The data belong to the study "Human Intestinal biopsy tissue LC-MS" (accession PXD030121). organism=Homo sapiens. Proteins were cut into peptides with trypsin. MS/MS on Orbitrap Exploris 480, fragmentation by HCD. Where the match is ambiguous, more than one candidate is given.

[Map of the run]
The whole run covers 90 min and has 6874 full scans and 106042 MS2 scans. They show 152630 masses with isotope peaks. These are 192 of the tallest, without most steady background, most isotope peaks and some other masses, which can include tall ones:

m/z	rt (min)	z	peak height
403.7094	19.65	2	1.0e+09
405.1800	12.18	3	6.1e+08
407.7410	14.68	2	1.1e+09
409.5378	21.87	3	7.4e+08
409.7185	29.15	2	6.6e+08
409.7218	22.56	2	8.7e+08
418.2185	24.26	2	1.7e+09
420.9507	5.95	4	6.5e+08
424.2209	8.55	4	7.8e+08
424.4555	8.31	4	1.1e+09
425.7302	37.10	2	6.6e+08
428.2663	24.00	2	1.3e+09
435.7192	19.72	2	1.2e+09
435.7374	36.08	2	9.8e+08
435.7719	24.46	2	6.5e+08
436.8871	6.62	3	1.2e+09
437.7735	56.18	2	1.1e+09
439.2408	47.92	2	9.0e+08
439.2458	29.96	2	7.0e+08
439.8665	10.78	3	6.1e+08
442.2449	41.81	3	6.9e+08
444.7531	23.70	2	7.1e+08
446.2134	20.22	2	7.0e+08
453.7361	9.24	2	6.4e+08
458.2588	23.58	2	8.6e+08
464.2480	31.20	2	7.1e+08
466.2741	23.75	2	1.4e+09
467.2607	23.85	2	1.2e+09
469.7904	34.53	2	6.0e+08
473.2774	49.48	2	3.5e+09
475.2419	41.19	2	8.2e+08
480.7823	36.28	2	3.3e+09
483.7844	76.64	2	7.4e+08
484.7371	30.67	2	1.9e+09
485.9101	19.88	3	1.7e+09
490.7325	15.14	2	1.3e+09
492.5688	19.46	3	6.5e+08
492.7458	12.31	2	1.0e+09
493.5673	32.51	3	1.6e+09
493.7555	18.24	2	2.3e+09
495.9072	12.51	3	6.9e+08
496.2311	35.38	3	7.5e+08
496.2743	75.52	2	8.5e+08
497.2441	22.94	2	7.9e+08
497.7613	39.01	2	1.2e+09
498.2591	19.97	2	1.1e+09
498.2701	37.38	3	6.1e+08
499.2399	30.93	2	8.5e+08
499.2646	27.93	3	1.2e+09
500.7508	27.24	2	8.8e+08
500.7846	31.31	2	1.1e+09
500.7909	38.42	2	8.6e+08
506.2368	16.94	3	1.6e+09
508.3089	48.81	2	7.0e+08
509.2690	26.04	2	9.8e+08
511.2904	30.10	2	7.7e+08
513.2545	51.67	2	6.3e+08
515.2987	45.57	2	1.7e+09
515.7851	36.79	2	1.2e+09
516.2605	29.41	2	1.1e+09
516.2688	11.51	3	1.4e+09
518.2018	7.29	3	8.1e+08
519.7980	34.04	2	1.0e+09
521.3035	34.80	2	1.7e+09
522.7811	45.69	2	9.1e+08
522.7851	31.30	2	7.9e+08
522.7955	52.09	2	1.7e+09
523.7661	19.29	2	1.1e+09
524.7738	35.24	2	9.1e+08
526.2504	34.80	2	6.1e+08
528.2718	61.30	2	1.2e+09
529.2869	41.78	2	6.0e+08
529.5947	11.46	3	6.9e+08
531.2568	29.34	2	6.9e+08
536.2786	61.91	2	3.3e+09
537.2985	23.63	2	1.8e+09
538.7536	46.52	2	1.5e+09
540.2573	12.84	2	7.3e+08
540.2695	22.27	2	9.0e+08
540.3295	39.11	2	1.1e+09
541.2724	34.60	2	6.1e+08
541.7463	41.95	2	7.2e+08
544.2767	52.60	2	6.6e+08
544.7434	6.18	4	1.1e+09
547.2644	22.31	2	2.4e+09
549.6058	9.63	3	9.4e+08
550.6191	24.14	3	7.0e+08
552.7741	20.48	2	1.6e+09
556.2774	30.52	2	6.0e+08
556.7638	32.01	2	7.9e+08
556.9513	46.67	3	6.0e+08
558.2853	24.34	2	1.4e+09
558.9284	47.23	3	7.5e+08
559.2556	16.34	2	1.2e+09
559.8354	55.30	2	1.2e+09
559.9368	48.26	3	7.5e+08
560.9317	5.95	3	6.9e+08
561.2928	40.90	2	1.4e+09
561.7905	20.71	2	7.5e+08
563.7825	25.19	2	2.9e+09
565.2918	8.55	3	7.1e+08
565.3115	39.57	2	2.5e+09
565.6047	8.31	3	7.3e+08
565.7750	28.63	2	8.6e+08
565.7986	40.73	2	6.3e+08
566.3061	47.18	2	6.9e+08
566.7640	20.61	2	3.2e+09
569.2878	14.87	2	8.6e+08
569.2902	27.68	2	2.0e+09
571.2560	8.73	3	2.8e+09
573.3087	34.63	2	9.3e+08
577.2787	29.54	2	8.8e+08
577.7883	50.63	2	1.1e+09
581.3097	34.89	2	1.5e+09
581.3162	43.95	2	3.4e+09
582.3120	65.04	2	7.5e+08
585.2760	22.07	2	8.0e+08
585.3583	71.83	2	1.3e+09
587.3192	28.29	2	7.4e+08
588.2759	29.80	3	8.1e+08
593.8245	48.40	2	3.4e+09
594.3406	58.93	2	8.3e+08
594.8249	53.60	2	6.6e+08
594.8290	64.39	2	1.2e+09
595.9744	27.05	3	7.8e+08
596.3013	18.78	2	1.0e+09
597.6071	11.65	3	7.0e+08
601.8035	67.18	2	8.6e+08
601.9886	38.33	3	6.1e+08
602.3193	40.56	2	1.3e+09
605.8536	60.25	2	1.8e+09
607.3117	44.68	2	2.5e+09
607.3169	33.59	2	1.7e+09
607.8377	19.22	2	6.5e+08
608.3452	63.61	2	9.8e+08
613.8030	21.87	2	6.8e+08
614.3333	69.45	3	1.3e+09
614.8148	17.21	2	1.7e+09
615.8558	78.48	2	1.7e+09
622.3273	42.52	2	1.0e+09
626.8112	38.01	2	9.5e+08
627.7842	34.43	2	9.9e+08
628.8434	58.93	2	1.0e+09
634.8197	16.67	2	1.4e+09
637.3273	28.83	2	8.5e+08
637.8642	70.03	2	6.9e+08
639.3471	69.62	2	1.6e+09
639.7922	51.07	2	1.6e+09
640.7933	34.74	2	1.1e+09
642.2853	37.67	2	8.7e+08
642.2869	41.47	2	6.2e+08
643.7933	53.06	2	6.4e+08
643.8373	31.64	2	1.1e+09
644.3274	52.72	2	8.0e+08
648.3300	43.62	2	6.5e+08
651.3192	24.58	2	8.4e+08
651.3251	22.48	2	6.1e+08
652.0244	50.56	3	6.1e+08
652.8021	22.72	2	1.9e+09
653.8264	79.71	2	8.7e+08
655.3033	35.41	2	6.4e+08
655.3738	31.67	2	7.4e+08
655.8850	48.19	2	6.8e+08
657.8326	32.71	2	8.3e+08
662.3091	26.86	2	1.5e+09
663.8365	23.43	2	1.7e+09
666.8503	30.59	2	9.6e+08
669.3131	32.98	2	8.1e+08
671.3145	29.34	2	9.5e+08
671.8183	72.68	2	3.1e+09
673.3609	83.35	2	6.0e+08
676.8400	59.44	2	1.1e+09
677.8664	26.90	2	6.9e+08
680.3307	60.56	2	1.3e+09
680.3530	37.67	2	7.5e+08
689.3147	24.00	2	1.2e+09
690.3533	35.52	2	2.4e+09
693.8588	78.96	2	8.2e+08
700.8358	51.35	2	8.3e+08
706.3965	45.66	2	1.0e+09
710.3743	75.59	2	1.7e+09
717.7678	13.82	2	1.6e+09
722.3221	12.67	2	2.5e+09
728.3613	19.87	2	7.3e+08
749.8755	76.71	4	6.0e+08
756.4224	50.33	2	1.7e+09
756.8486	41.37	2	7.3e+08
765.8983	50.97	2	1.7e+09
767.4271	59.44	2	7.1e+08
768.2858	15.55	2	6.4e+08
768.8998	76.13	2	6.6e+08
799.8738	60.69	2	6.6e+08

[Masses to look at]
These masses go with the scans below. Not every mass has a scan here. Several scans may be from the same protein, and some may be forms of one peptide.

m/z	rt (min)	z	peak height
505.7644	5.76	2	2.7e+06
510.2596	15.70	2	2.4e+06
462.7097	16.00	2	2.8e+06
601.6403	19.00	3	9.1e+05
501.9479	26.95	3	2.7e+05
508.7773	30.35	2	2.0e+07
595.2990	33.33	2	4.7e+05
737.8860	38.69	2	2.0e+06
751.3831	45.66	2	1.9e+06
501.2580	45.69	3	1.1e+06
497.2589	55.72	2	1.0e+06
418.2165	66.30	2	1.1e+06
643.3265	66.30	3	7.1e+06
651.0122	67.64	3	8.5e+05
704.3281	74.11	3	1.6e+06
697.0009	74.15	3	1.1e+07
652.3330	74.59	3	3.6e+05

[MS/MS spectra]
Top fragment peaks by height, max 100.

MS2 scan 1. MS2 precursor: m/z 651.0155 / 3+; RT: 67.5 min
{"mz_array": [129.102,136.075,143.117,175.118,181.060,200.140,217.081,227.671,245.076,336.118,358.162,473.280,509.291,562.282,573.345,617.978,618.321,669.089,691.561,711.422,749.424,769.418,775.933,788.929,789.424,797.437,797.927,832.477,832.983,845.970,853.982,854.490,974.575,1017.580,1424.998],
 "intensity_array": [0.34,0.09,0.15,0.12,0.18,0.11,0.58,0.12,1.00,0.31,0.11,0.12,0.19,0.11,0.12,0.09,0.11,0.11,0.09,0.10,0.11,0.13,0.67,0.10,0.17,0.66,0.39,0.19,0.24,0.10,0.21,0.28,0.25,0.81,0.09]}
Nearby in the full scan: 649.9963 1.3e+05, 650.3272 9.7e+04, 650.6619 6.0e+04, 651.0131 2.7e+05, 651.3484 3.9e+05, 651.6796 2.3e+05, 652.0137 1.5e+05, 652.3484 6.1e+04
Peaks accounted for: 175.118 is y1+ +R, 473.280 is y4+ +AQV, 749.424 is y6+ +YL, 1017.580 is y8+ +PK[+43.0058], 509.291 is y8++, 573.345 is y9++ +K, 711.422 is y11++ +YL, 797.437 is y13++ +GD, 853.982 is y14++ +L, 245.076 is b2+ +DE, 358.162 is b3+ +L, 788.929 is y13-NH3++, 217.081 is a2+, 336.118 is int(GDY), 136.075 is imm. Y, 789.424 is y13-NH3++ iso1, 854.490 is y14++ iso1
ID: DELGDYLKPK[+43.0058]YLAQVR
Match confidence: moderate

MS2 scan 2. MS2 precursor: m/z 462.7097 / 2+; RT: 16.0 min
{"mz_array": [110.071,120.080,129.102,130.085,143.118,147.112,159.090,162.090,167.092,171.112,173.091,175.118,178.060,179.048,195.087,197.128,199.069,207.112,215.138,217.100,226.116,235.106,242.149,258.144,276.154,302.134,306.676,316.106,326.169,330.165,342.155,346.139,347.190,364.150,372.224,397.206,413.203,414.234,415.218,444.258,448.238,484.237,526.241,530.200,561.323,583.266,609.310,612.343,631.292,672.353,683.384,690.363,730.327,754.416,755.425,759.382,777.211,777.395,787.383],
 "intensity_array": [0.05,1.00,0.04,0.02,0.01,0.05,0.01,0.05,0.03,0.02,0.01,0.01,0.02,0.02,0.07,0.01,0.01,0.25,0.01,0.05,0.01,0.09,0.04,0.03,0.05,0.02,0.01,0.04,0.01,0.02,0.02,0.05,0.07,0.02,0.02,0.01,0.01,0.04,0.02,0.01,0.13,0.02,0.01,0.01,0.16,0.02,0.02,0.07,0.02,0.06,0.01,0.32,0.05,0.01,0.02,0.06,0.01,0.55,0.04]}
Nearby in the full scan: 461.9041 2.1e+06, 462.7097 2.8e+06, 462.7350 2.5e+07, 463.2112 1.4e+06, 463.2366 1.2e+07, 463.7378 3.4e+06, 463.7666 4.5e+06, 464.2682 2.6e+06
Peaks accounted for: 179.048 is y1+ +C[+57.0215], 316.106 is y2+ +H, 526.241 is y4+ +PI, 583.266 is y5+ +G, 730.327 is y6+ +F, 195.087 is b2+ +GH, 342.155 is b3+ +F, 609.310 is b6+ +GPI, 167.092 is a2+, 110.071 is imm. H, 120.080 is imm. F
ID: GHFGPIHC[+57.0215]
Match confidence: low

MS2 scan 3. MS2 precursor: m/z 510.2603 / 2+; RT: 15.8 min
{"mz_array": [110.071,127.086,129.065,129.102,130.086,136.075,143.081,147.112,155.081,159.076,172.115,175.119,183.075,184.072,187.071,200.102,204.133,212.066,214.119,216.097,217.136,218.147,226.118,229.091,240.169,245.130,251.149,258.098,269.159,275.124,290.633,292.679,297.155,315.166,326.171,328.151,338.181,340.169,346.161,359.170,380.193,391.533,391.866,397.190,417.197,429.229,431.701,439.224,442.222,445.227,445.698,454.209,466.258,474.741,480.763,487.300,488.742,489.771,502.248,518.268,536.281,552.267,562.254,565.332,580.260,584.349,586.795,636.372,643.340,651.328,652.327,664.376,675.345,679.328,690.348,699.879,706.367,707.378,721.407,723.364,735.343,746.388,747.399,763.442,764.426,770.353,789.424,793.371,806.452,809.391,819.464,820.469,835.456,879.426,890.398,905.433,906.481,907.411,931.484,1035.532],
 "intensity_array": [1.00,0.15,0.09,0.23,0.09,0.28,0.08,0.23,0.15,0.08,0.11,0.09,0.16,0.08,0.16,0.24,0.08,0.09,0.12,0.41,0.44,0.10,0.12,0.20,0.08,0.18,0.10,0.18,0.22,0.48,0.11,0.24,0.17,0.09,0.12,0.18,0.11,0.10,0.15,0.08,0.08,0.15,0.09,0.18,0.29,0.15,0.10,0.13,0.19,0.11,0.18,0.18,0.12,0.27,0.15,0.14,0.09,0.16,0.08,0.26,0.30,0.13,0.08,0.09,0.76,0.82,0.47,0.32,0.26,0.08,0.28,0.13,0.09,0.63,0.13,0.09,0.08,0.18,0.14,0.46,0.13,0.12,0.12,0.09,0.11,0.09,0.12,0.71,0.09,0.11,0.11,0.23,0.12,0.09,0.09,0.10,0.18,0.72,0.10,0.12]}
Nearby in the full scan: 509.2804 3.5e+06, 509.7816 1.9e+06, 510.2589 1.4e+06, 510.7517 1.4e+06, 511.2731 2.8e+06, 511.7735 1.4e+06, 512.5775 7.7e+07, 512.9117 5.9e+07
Peaks accounted for: 147.112 is y1+ +K, 218.147 is y2+ +A, 652.327 is y6+, 723.364 is y7+ +A, 474.741 is y10++ +AT[-18.0106]A, 143.081 is b2+ +AA, 226.118 is b3+ +T[-18.0106], 297.155 is b4+ +A, 439.224 is b6+ +AA, 129.102 is y1-H2O+, 130.086 is y1-NH3+, 269.159 is a4+
ID: AAT[-18.0106]AAADFTAK
Match confidence: low

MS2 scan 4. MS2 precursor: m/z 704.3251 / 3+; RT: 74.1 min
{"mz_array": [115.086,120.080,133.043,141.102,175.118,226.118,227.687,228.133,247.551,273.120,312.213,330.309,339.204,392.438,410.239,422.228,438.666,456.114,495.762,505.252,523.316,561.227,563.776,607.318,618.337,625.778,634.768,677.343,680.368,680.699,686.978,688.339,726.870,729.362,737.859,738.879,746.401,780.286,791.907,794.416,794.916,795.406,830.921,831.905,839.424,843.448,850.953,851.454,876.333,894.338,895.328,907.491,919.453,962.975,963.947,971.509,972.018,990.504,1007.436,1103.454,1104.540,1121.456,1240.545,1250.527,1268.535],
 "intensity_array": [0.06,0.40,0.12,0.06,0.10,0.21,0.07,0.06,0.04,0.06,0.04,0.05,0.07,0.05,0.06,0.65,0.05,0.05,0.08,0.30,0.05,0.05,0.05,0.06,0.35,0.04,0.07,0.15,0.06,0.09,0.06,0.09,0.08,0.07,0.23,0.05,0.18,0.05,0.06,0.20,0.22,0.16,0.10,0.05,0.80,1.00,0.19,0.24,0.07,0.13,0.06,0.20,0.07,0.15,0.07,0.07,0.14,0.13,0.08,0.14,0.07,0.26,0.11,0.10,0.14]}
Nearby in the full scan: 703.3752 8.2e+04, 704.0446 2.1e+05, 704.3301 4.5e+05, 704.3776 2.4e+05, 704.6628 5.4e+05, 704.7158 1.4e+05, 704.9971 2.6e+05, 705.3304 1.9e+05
Peaks accounted for: no ion series assigned
ID: unassigned

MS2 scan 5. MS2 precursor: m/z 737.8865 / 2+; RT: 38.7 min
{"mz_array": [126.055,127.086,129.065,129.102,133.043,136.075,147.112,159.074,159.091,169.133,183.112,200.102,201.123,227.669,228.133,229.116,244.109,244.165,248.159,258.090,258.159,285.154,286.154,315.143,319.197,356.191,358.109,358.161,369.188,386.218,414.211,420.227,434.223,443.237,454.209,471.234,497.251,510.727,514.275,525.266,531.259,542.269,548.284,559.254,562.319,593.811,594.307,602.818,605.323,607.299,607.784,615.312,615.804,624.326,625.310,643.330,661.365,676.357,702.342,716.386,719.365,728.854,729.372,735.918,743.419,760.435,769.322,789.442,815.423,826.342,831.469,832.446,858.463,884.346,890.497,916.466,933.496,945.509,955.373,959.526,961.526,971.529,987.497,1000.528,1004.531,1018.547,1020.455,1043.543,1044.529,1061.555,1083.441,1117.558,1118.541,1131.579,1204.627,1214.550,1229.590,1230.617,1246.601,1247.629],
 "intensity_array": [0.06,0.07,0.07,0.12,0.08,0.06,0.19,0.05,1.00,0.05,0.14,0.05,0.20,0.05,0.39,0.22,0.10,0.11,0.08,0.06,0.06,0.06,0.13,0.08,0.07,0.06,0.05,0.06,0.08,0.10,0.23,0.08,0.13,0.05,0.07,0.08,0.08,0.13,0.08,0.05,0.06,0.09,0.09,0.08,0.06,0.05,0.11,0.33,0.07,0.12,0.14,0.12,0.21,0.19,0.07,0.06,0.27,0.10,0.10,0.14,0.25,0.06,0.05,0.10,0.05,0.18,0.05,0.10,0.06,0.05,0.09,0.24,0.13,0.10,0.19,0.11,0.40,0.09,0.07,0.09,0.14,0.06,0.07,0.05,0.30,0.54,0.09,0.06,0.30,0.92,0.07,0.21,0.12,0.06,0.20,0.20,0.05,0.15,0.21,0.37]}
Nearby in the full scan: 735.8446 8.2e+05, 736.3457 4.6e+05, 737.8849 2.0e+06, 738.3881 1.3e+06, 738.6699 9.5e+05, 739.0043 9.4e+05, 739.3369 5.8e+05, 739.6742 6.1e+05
Peaks accounted for: 147.112 is y1+ +K, 248.159 is y2+ +T, 319.197 is y3+ +A, 434.223 is y4+ +D, 605.323 is y5+ +K[+43.0058], 719.365 is y6+ +N, 832.446 is y7+ +L, 933.496 is y8+ +T, 1004.531 is y9+ +A, 1061.555 is y10+ +G, 1247.629 is y11+ +W, 624.326 is y11++, 129.065 is b2+ +GA, 228.133 is b3+ +V, 414.211 is b4+ +W, 471.234 is b5+ +G, 542.269 is b6+ +A, 129.102 is y1-H2O+, 702.342 is y6-NH3+, 815.423 is y7-NH3+, 916.466 is y8-NH3+, 987.497 is y9-NH3+, 1043.543 is y10-H2O+, 1044.529 is y10-NH3+, 615.312 is y11-H2O++, 615.804 is y11-NH3++, 625.310 is b7-H2O+, 386.218 is a4+, 443.237 is a5+, 514.275 is a6+, 729.372 is precursor-NH3++, 244.109 is int(WG), 258.159 is int(VW-CO), 286.154 is int(VW), 315.143 is int(WGA), 159.091 is imm. W
ID: GAVWGATLNK[+43.0058]DATK
Match confidence: high

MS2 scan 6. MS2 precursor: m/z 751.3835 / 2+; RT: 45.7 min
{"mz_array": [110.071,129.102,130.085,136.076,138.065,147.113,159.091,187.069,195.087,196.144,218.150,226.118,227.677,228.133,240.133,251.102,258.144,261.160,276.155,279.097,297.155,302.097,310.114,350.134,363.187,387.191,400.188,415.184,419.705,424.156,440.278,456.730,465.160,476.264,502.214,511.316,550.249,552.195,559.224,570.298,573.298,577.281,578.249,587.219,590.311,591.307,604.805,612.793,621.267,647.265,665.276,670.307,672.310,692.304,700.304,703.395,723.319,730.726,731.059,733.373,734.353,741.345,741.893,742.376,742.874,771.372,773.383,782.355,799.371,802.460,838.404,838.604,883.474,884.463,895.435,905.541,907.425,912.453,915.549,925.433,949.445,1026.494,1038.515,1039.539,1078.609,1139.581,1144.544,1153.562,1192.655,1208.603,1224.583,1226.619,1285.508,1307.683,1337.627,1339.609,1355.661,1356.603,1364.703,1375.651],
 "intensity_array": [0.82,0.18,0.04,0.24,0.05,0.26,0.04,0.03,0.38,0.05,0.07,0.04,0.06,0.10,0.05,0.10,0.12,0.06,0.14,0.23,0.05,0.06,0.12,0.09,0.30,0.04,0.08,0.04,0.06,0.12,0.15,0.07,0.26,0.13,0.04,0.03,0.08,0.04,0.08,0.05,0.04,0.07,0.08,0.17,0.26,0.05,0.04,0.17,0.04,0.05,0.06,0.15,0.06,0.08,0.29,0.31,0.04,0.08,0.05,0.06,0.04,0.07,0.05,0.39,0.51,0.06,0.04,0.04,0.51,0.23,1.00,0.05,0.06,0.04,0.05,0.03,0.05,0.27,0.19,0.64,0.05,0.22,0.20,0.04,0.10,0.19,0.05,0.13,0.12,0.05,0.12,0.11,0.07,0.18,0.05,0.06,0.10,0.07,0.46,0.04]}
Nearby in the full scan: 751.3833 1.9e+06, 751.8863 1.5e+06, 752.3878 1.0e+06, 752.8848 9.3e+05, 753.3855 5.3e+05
Peaks accounted for: 147.113 is y1+ +K, 276.155 is y2+ +E, 363.187 is y3+ +S, 476.264 is y4+ +L, 590.311 is y5+ +N, 703.395 is y6+ +L, 802.460 is y7+ +V, 915.549 is y8+ +L, 1078.609 is y9+ +Y, 1192.655 is y10+ +N, 1307.683 is y11+ +D, 1364.703 is y12+ +G, 195.087 is b2+ +HG, 310.114 is b3+ +D, 424.156 is b4+ +N, 587.219 is b5+ +Y, 700.304 is b6+ +L, 799.371 is b7+ +V, 400.188 is b7++, 912.453 is b8+ +L, 456.730 is b8++, 1026.494 is b9+ +N, 1139.581 is b10+ +L, 570.298 is b10++, 1226.619 is b11+ +S, 1355.661 is b12+ +E, 129.102 is y1-H2O+, 130.085 is y1-NH3+, 258.144 is y2-H2O+, 782.355 is b7-NH3+, 895.435 is b8-NH3+, 1208.603 is b11-H2O+, 604.805 is b11-H2O++, 559.224 is a5+, 672.310 is a6+, 771.372 is a7+, 884.463 is a8+, 742.376 is precursor-H2O++, 742.874 is precursor-NH3++, 228.133 is int(LN), 110.071 is imm. H, 136.076 is imm. Y
ID: HGDNYLVLNLSEK
Match confidence: very high

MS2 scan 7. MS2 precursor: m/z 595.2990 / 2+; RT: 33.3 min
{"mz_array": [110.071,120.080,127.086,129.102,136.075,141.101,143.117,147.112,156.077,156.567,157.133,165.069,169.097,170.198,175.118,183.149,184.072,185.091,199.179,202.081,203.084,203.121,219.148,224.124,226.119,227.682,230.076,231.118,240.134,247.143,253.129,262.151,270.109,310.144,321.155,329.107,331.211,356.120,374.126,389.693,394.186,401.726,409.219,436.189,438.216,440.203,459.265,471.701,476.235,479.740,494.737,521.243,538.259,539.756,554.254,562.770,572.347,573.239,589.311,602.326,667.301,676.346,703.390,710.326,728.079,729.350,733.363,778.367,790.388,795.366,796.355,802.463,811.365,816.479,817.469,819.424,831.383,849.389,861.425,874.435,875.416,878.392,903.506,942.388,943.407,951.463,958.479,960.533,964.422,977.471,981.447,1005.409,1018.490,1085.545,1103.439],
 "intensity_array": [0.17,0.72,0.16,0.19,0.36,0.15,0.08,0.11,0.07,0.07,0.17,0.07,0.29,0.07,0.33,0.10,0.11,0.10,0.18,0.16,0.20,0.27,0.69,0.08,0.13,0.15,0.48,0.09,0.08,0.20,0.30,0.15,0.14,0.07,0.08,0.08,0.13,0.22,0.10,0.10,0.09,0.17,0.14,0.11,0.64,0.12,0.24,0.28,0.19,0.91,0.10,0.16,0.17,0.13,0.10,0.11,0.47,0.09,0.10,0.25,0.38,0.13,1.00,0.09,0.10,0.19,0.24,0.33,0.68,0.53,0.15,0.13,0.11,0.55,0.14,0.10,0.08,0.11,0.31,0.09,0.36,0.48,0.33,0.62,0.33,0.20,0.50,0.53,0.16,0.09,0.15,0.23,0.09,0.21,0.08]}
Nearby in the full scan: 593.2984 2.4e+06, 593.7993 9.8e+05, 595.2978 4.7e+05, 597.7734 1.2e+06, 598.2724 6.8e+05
Peaks accounted for: 175.118 is y1+ +R, 331.211 is y3+ +GV, 459.265 is y4+ +Q, 572.347 is y5+ +L, 703.390 is y6+ +M, 816.479 is y7+ +I, 903.506 is y8+ +S, 960.533 is y9+ +G, 230.076 is b2+ +ND, 374.126 is b4+ +GS, 356.120 is b4-H2O+, 202.081 is a2+
ID: NDGSIMLQGVR
Match confidence: very high
Another precursor seems to contribute: MVPAGMGAGLER (2+), giving 602.326 is y6+, 733.363 is y7+, 790.388 is y8+, 861.425 is y9+, 958.479 is y10+

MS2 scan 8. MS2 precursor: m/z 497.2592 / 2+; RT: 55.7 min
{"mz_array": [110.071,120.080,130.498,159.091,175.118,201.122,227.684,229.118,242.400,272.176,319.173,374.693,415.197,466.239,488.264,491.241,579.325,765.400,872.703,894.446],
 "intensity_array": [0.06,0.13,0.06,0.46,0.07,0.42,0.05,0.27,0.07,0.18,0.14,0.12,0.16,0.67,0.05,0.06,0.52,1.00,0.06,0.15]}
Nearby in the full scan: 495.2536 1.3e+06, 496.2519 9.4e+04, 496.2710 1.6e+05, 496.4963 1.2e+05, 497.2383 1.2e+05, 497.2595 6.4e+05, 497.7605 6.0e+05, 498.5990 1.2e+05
Peaks accounted for: 175.118 is y1+ +R, 319.173 is y3+ +SG, 466.239 is y4+ +F, 579.325 is y5+ +I, 765.400 is y6+ +W, 894.446 is y7+ +E, 229.118 is b2+ +VE, 415.197 is b3+ +W, 374.693 is y6-NH3++, 201.122 is a2+, 120.080 is imm. F, 159.091 is imm. W
ID: VEWIFSGR
Match confidence: very high

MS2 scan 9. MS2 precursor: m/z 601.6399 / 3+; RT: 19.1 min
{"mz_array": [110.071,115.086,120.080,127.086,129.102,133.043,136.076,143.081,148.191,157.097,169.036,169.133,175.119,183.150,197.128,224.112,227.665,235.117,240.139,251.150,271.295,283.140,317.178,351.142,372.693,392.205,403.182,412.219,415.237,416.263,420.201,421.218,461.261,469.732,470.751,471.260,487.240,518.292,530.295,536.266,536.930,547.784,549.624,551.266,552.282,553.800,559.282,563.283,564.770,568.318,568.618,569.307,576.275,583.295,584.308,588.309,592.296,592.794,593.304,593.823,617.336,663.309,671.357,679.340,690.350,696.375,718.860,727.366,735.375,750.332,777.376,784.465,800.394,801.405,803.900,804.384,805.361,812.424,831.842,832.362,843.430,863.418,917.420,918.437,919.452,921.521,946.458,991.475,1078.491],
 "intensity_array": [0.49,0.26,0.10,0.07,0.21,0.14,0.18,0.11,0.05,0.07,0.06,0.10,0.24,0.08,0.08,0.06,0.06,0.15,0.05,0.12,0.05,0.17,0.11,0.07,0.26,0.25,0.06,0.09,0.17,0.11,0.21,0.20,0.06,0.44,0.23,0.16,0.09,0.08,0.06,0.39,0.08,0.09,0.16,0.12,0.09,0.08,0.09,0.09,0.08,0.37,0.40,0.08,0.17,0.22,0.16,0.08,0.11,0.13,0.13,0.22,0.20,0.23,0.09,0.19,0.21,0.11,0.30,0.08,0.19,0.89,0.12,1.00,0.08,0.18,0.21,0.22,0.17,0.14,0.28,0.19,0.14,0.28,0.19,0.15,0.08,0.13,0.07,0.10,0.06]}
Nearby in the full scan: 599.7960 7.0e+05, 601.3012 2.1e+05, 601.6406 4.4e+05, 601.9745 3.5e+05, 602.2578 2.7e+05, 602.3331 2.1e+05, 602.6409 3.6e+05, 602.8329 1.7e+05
Peaks accounted for: 175.119 is y1+ +R, 576.275 is y5+, 663.309 is y6+ +S, 750.332 is y7+ +S, 863.418 is y8+ +I, 991.475 is y9+ +Q, 564.770 is y10++ +H, 735.375 is y13++ +LID, 803.900 is y14++ +H, 536.266 is y14+++, 568.618 is y15+++ +P, 197.128 is b2+ +VP, 470.751 is b8++, 487.240 is y9-H2O++, 843.430 is y15-H2O++, 518.292 is b9-H2O++, 169.133 is a2+, 110.071 is imm. H
ID: VPHLIDHQISSGENTR
Match confidence: very high

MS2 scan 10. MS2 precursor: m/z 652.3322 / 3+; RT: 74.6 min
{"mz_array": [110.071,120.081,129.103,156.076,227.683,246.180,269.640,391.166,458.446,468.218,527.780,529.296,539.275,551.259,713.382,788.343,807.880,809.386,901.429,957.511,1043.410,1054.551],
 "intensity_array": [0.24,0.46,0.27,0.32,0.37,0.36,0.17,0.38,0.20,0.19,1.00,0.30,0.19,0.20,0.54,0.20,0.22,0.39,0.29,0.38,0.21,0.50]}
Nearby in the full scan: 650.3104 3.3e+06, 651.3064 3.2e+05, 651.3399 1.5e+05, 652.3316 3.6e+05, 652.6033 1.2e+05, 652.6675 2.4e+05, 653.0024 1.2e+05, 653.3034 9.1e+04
Peaks accounted for: 246.180 is y2+ +VK, 529.296 is y5+ +PAD, 713.382 is y7+ +PS, 957.511 is y9+ +PF, 1054.551 is y10+ +P, 527.780 is y10++, 788.343 is b8+, 901.429 is b9+ +L, 129.103 is y1-H2O+, 120.081 is imm. F
ID: AGVDYAPNLPPFPSPADVK
Match confidence: high

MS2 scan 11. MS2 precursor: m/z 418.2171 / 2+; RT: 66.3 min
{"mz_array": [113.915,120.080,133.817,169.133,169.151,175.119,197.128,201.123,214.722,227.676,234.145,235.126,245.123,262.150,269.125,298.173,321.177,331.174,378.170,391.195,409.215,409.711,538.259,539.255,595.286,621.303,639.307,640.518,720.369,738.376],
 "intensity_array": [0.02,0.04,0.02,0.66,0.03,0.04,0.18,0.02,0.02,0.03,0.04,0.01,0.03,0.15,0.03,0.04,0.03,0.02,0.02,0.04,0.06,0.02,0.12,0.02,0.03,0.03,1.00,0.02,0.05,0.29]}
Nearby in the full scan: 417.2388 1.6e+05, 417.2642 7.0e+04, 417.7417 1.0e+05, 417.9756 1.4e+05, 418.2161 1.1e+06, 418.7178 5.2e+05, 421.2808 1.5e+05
Peaks accounted for: 175.119 is y1+ +R, 262.150 is y2+ +S, 391.195 is y3+ +E, 538.259 is y4+ +F, 639.307 is y5+ +T, 738.376 is y6+ +V, 197.128 is b2+ +PV, 298.173 is b3+ +T, 245.123 is y2-NH3+, 621.303 is y5-H2O+, 720.369 is y6-H2O+, 169.133 is a2+, 409.215 is precursor-H2O++, 201.123 is int(VT), 120.080 is imm. F
ID: PVTFESR
Match confidence: very high

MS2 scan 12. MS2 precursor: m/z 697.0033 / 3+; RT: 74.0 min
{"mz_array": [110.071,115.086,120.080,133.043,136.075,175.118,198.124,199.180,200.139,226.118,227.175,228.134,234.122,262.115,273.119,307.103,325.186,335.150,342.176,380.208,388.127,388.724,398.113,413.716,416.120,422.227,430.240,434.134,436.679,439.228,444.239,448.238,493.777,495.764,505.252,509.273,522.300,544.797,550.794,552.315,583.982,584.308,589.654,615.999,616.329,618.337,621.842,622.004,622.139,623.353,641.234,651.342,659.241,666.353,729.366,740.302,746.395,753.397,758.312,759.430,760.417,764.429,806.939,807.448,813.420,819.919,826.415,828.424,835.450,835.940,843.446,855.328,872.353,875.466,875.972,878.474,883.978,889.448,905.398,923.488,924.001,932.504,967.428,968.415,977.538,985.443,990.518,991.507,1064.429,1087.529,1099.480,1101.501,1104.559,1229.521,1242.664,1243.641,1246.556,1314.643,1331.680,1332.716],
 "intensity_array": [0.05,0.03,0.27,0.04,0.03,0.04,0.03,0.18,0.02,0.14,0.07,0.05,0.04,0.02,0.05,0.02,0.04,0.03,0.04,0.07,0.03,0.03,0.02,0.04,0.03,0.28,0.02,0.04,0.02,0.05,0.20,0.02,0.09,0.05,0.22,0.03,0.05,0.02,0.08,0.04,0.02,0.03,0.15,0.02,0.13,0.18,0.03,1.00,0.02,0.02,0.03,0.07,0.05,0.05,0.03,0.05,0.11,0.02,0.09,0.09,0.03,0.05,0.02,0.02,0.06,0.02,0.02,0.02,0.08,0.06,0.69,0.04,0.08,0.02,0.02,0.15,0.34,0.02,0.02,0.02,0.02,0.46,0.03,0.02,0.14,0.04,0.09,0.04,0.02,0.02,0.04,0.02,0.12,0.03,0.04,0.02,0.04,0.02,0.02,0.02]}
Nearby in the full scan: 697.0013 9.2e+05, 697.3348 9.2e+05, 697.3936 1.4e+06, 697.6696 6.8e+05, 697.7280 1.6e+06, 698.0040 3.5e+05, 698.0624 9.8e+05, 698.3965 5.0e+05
Peaks accounted for: 175.118 is y1+ +R, 335.150 is y2+ +C[+57.0215], 448.238 is y3+ +L, 505.252 is y4+ +G, 618.337 is y5+ +L, 746.395 is y6+ +Q, 843.446 is y7+ +P, 422.227 is y7++, 990.518 is y8+ +F, 495.764 is y8++, 1104.559 is y9+ +N, 1331.680 is y11+ +NI, 666.353 is y11++, 828.424 is y14++ +PQV, 434.134 is b4+, 659.241 is b6+ +PQ, 758.312 is b7+ +V, 872.353 is b8+ +N, 985.443 is b9+ +I, 1099.480 is b10+ +N, 1246.556 is b11+ +F, 729.366 is y6-NH3+, 826.415 is y7-NH3+, 413.716 is y7-NH3++, 1087.529 is y9-NH3+, 1314.643 is y11-NH3+, 819.919 is y14-NH3++, 416.120 is b4-H2O+, 641.234 is b6-H2O+, 740.302 is b7-H2O+, 855.328 is b8-NH3+, 967.428 is b9-H2O+, 968.415 is b9-NH3+, 1229.521 is b11-NH3+, 325.186 is int(PQV), 342.176 is int(QVN), 439.228 is int(PQVN), 552.315 is int(PQVNI), 120.080 is imm. F, 133.043 is imm. C(cam)
ID: EGSC[+57.0215]PQVNINFPQLGLC[+57.0215]R
Match confidence: very high

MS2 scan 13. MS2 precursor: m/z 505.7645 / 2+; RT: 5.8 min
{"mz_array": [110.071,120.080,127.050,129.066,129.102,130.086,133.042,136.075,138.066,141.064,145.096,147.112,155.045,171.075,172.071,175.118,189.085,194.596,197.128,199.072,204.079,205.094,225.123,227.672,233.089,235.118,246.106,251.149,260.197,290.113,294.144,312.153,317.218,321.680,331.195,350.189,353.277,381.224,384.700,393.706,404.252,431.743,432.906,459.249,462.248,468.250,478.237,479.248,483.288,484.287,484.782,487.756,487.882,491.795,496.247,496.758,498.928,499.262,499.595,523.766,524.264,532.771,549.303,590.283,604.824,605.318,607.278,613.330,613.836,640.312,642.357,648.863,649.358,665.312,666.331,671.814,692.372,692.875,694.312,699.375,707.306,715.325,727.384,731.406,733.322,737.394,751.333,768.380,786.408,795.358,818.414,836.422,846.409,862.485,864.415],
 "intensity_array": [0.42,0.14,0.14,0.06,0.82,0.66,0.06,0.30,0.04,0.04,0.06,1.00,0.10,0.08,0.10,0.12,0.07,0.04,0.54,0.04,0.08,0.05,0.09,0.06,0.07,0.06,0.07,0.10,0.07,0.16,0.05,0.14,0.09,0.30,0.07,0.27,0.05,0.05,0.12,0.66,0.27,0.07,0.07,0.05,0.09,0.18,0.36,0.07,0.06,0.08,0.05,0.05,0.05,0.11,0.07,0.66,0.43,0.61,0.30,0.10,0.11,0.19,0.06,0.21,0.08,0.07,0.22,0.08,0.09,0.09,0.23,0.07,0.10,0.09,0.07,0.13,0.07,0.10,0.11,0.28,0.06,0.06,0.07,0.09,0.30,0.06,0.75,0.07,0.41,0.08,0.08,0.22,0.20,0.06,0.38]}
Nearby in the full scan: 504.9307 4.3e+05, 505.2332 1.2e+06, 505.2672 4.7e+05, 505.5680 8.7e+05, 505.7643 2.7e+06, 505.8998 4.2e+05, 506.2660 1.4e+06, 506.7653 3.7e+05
Peaks accounted for: 147.112 is y1+ +K, 260.197 is y2+ +I, 317.218 is y3+ +G, 404.252 is y4+ +S, 642.357 is y6+ +HT, 321.680 is y6++, 699.375 is y7+ +G, 350.189 is y7++, 786.408 is y8+ +S, 393.706 is y8++, 225.123 is b2+ +[-18.0106]-EI, 312.153 is b3+ +S, 607.278 is b6+ +GHT, 694.312 is b7+ +S, 751.333 is b8+ +G, 864.415 is b9+ +I, 129.102 is y1-H2O+, 130.086 is y1-NH3+, 384.700 is y8-H2O++, 294.144 is b3-H2O+, 733.322 is b8-H2O+, 846.409 is b9-H2O+, 197.128 is a2+, 836.422 is a9+, 496.758 is precursor-H2O++, 171.075 is int(TS-H2O), 189.085 is int(TS), 246.106 is int(TSG), 110.071 is imm. H
ID: [-18.0106]-EISGHTSGIK
Match confidence: moderate

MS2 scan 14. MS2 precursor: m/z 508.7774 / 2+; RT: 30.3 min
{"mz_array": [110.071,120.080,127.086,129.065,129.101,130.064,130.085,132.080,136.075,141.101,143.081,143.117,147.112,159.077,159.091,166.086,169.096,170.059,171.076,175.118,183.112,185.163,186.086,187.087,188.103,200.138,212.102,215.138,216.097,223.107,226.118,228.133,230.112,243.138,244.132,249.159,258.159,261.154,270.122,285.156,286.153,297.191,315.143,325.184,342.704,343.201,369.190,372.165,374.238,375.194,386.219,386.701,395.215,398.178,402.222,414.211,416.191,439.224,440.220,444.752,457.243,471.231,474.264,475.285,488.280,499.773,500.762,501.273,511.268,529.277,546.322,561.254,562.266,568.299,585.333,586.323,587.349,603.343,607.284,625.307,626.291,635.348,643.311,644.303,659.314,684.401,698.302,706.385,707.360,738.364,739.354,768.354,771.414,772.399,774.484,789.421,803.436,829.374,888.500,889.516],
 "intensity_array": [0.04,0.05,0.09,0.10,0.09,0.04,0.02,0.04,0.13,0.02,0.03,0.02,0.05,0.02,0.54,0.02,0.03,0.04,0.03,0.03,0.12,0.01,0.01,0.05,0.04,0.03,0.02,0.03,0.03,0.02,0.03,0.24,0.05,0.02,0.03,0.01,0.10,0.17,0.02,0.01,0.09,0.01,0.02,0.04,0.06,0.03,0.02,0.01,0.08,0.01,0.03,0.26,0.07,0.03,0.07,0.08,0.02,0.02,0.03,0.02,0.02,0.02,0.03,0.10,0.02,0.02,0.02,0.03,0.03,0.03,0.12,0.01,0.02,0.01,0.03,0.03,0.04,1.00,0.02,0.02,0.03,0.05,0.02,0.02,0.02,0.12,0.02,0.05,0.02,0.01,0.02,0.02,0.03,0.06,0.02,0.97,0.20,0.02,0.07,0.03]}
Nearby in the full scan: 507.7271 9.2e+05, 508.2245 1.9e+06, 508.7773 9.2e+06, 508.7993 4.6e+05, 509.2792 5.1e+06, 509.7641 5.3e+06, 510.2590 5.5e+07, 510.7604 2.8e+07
Against scan 5, this peptide measures about 458.22 Da lighter. Shared peaks include that scan's b2+, b3+, b4+, b5+ and y1+. Moved by the same mass: that scan's y6+ to 261.154 (y2+ here), y7+ to 374.238 (y3+ here), y8+ to 475.285 (y4+ here), y9+ to 546.322 (y5+ here), y10+ to 603.343 (y6+ here).
Peaks accounted for: 147.112 is y1+ +K, 261.154 is y2+ +N, 374.238 is y3+ +L, 475.285 is y4+ +T, 546.322 is y5+ +A, 603.343 is y6+ +G, 789.421 is y7+ +W, 395.215 is y7++, 444.752 is y8++ +V, 129.065 is b2+ +GA, 228.133 is b3+ +V, 414.211 is b4+ +W, 471.231 is b5+ +G, 643.311 is b7+ +AT, 129.101 is y1-H2O+, 130.085 is y1-NH3+, 585.333 is y6-H2O+, 771.414 is y7-H2O+, 772.399 is y7-NH3+, 386.701 is y7-NH3++, 625.307 is b7-H2O+, 200.138 is a3+, 386.219 is a4+, 499.773 is precursor-H2O++, 212.102 is int(GAT-H2O), 215.138 is int(TL), 230.112 is int(GAT), 258.159 is int(VW-CO), 286.153 is int(VW), 315.143 is int(WGA), 416.191 is int(WGAT), 159.091 is imm. W
ID: GAVWGATLNK
Match confidence: very high
Another precursor seems to contribute: NTPAFLAER (2+), giving 175.118 is y1+, 216.097 is b2+, 375.194 is y3+, 488.280 is y4+, 635.348 is y5+, 706.385 is y6+, 803.436 is y7+

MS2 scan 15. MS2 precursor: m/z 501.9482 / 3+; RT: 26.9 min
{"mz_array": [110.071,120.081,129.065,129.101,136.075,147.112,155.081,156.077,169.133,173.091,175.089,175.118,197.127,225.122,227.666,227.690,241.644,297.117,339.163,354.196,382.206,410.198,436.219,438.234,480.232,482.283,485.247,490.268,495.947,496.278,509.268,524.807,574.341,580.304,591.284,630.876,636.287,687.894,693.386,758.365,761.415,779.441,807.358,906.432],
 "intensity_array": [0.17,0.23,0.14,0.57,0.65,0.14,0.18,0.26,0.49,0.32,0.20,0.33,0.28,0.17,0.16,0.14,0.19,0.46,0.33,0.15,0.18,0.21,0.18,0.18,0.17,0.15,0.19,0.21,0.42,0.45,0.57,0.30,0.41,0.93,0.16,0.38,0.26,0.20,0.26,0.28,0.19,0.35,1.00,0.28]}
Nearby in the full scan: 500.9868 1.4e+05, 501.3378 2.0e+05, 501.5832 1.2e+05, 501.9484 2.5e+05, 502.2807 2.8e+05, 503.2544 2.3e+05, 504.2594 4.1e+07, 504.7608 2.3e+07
Peaks accounted for: 175.118 is y1+ +R, 482.283 is y4+ +HLG, 241.644 is y4++, 524.807 is y9++, 574.341 is y10++ +V, 630.876 is y11++ +L, 687.894 is y12++ +N, 580.304 is b10++, 339.163 is b3-H2O+, 438.234 is b4-H2O+, 495.947 is precursor-H2O+++, 496.278 is precursor-NH3+++, 110.071 is imm. H
ID: ENLVR[+28.0313]PGIDHLGR
Match confidence: high

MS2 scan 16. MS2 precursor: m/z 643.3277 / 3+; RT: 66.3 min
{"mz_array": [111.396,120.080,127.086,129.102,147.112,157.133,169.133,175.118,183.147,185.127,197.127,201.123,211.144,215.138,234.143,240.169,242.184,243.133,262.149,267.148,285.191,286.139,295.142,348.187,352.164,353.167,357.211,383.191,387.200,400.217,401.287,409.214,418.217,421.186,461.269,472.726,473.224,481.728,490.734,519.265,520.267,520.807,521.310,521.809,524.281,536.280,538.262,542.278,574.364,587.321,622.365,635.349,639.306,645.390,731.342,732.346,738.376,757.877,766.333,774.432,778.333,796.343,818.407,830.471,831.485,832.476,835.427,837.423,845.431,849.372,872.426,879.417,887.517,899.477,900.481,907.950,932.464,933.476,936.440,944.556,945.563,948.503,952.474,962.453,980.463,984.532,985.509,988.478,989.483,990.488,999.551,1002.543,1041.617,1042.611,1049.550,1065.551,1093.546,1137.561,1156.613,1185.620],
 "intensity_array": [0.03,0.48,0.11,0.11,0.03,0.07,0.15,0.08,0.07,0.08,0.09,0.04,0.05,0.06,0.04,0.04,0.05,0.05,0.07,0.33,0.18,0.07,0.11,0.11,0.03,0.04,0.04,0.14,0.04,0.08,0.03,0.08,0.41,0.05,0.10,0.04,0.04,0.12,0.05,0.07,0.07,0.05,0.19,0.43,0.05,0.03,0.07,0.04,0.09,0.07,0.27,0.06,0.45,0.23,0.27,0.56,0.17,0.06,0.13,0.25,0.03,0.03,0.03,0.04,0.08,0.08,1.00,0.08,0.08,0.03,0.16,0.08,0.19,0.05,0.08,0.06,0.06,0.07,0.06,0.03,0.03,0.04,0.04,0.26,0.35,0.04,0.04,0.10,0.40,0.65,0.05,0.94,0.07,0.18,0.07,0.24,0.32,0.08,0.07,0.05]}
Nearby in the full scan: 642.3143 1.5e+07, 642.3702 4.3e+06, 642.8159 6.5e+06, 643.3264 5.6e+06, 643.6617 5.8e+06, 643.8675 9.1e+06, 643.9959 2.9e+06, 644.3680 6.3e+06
Against scan 11, this peptide measures about 1092.54 Da heavier. The two peak together, so the shorter may have broken off the longer in the ion source. The peaks in common include that scan's y1+, y2+, y4+, y5+ and y6+.
Peaks accounted for: 175.118 is y1+ +R, 262.149 is y2+ +S, 538.262 is y4+ +FE, 639.306 is y5+ +T, 738.376 is y6+ +V, 835.427 is y7+ +P, 418.217 is y7++, 948.503 is y8+ +I, 1049.550 is y9+ +T, 757.877 is y13++, 872.426 is y15++ +TQ, 907.950 is y16++ +A, 185.127 is b2+ +LA, 766.333 is b7+, 879.417 is b8+ +I, 980.463 is b9+ +T, 1093.546 is b10+ +I, 818.407 is y7-NH3+, 409.214 is y7-H2O++, 962.453 is b9-H2O+, 157.133 is a2+, 952.474 is a9+, 1065.551 is a10+, 120.080 is imm. F
ID: LATQSNEITIPVTFESR and a sodium ion in place of a proton (+21.982 Da), position not fixed by the fragments
Match confidence: high

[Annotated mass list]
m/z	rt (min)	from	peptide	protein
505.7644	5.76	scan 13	[-18.0106]-EISGHTSGIK (uncertain)	STRAP, if the peptide is right
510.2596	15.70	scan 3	AAT[-18.0106]AAADFTAK (only a guess)	STRAP, if the peptide is right
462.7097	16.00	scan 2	GHFGPIHC[+57.0215] (uncertain)	STRAP, if the peptide is right
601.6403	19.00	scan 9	VPHLIDHQISSGENTR	SCAF8
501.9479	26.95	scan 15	ENLVR[+28.0313]PGIDHLGR	SCAF8
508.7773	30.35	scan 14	GAVWGATLNK	STRAP
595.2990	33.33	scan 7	NDGSIMLQGVR	JAML
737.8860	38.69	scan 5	GAVWGATLNK[+43.0058]DATK	STRAP
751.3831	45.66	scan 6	HGDNYLVLNLSEK	TNS3
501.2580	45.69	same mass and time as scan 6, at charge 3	HGDNYLVLNLSEK	TNS3
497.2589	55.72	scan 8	VEWIFSGR	JAML
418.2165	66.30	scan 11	PVTFESR	HSPB1
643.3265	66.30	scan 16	LATQSNEITIPVTFESR + a sodium ion in place of a proton (+21.982 Da) (site open)	HSPB1
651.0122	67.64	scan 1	DELGDYLKPK[+43.0058]YLAQVR (uncertain)	MRPL46, if the peptide is right
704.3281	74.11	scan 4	unknown	-
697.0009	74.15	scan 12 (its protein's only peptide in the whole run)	EGSC[+57.0215]PQVNINFPQLGLC[+57.0215]R	WFDC2 (rests on one peptide)
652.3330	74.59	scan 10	AGVDYAPNLPPFPSPADVK	TNS3

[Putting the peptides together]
- Scans 5 and 14: 2 peptides of Serine-threonine kinase receptor-associated protein (STRAP, Q9Y3F4). These scans cover residues 60-73 of its 350 residues. Scans 2, 3 and 13 may belong here too.
- Scans 6 and 10: 2 peptides of Tensin-3 (TNS3, Q68CZ2). These scans cover residues 45-57 and 798-816 of its 1445 residues.
- Scans 7 and 8: 2 peptides of Junctional adhesion molecule-like (JAML, Q86YT9). These scans cover residues 168-175 and 215-225 of its 394 residues.
- Scans 9 and 15: 2 peptides of SR-related and CTD-associated factor 8 (SCAF8, Q9UPN6). These scans cover residues 770-785 and 1069-1081 of its 1271 residues.
- Scans 11 and 16: 2 peptides of Heat shock protein beta-1 (HSPB1, P04792). These scans cover residues 172-188 of its 205 residues.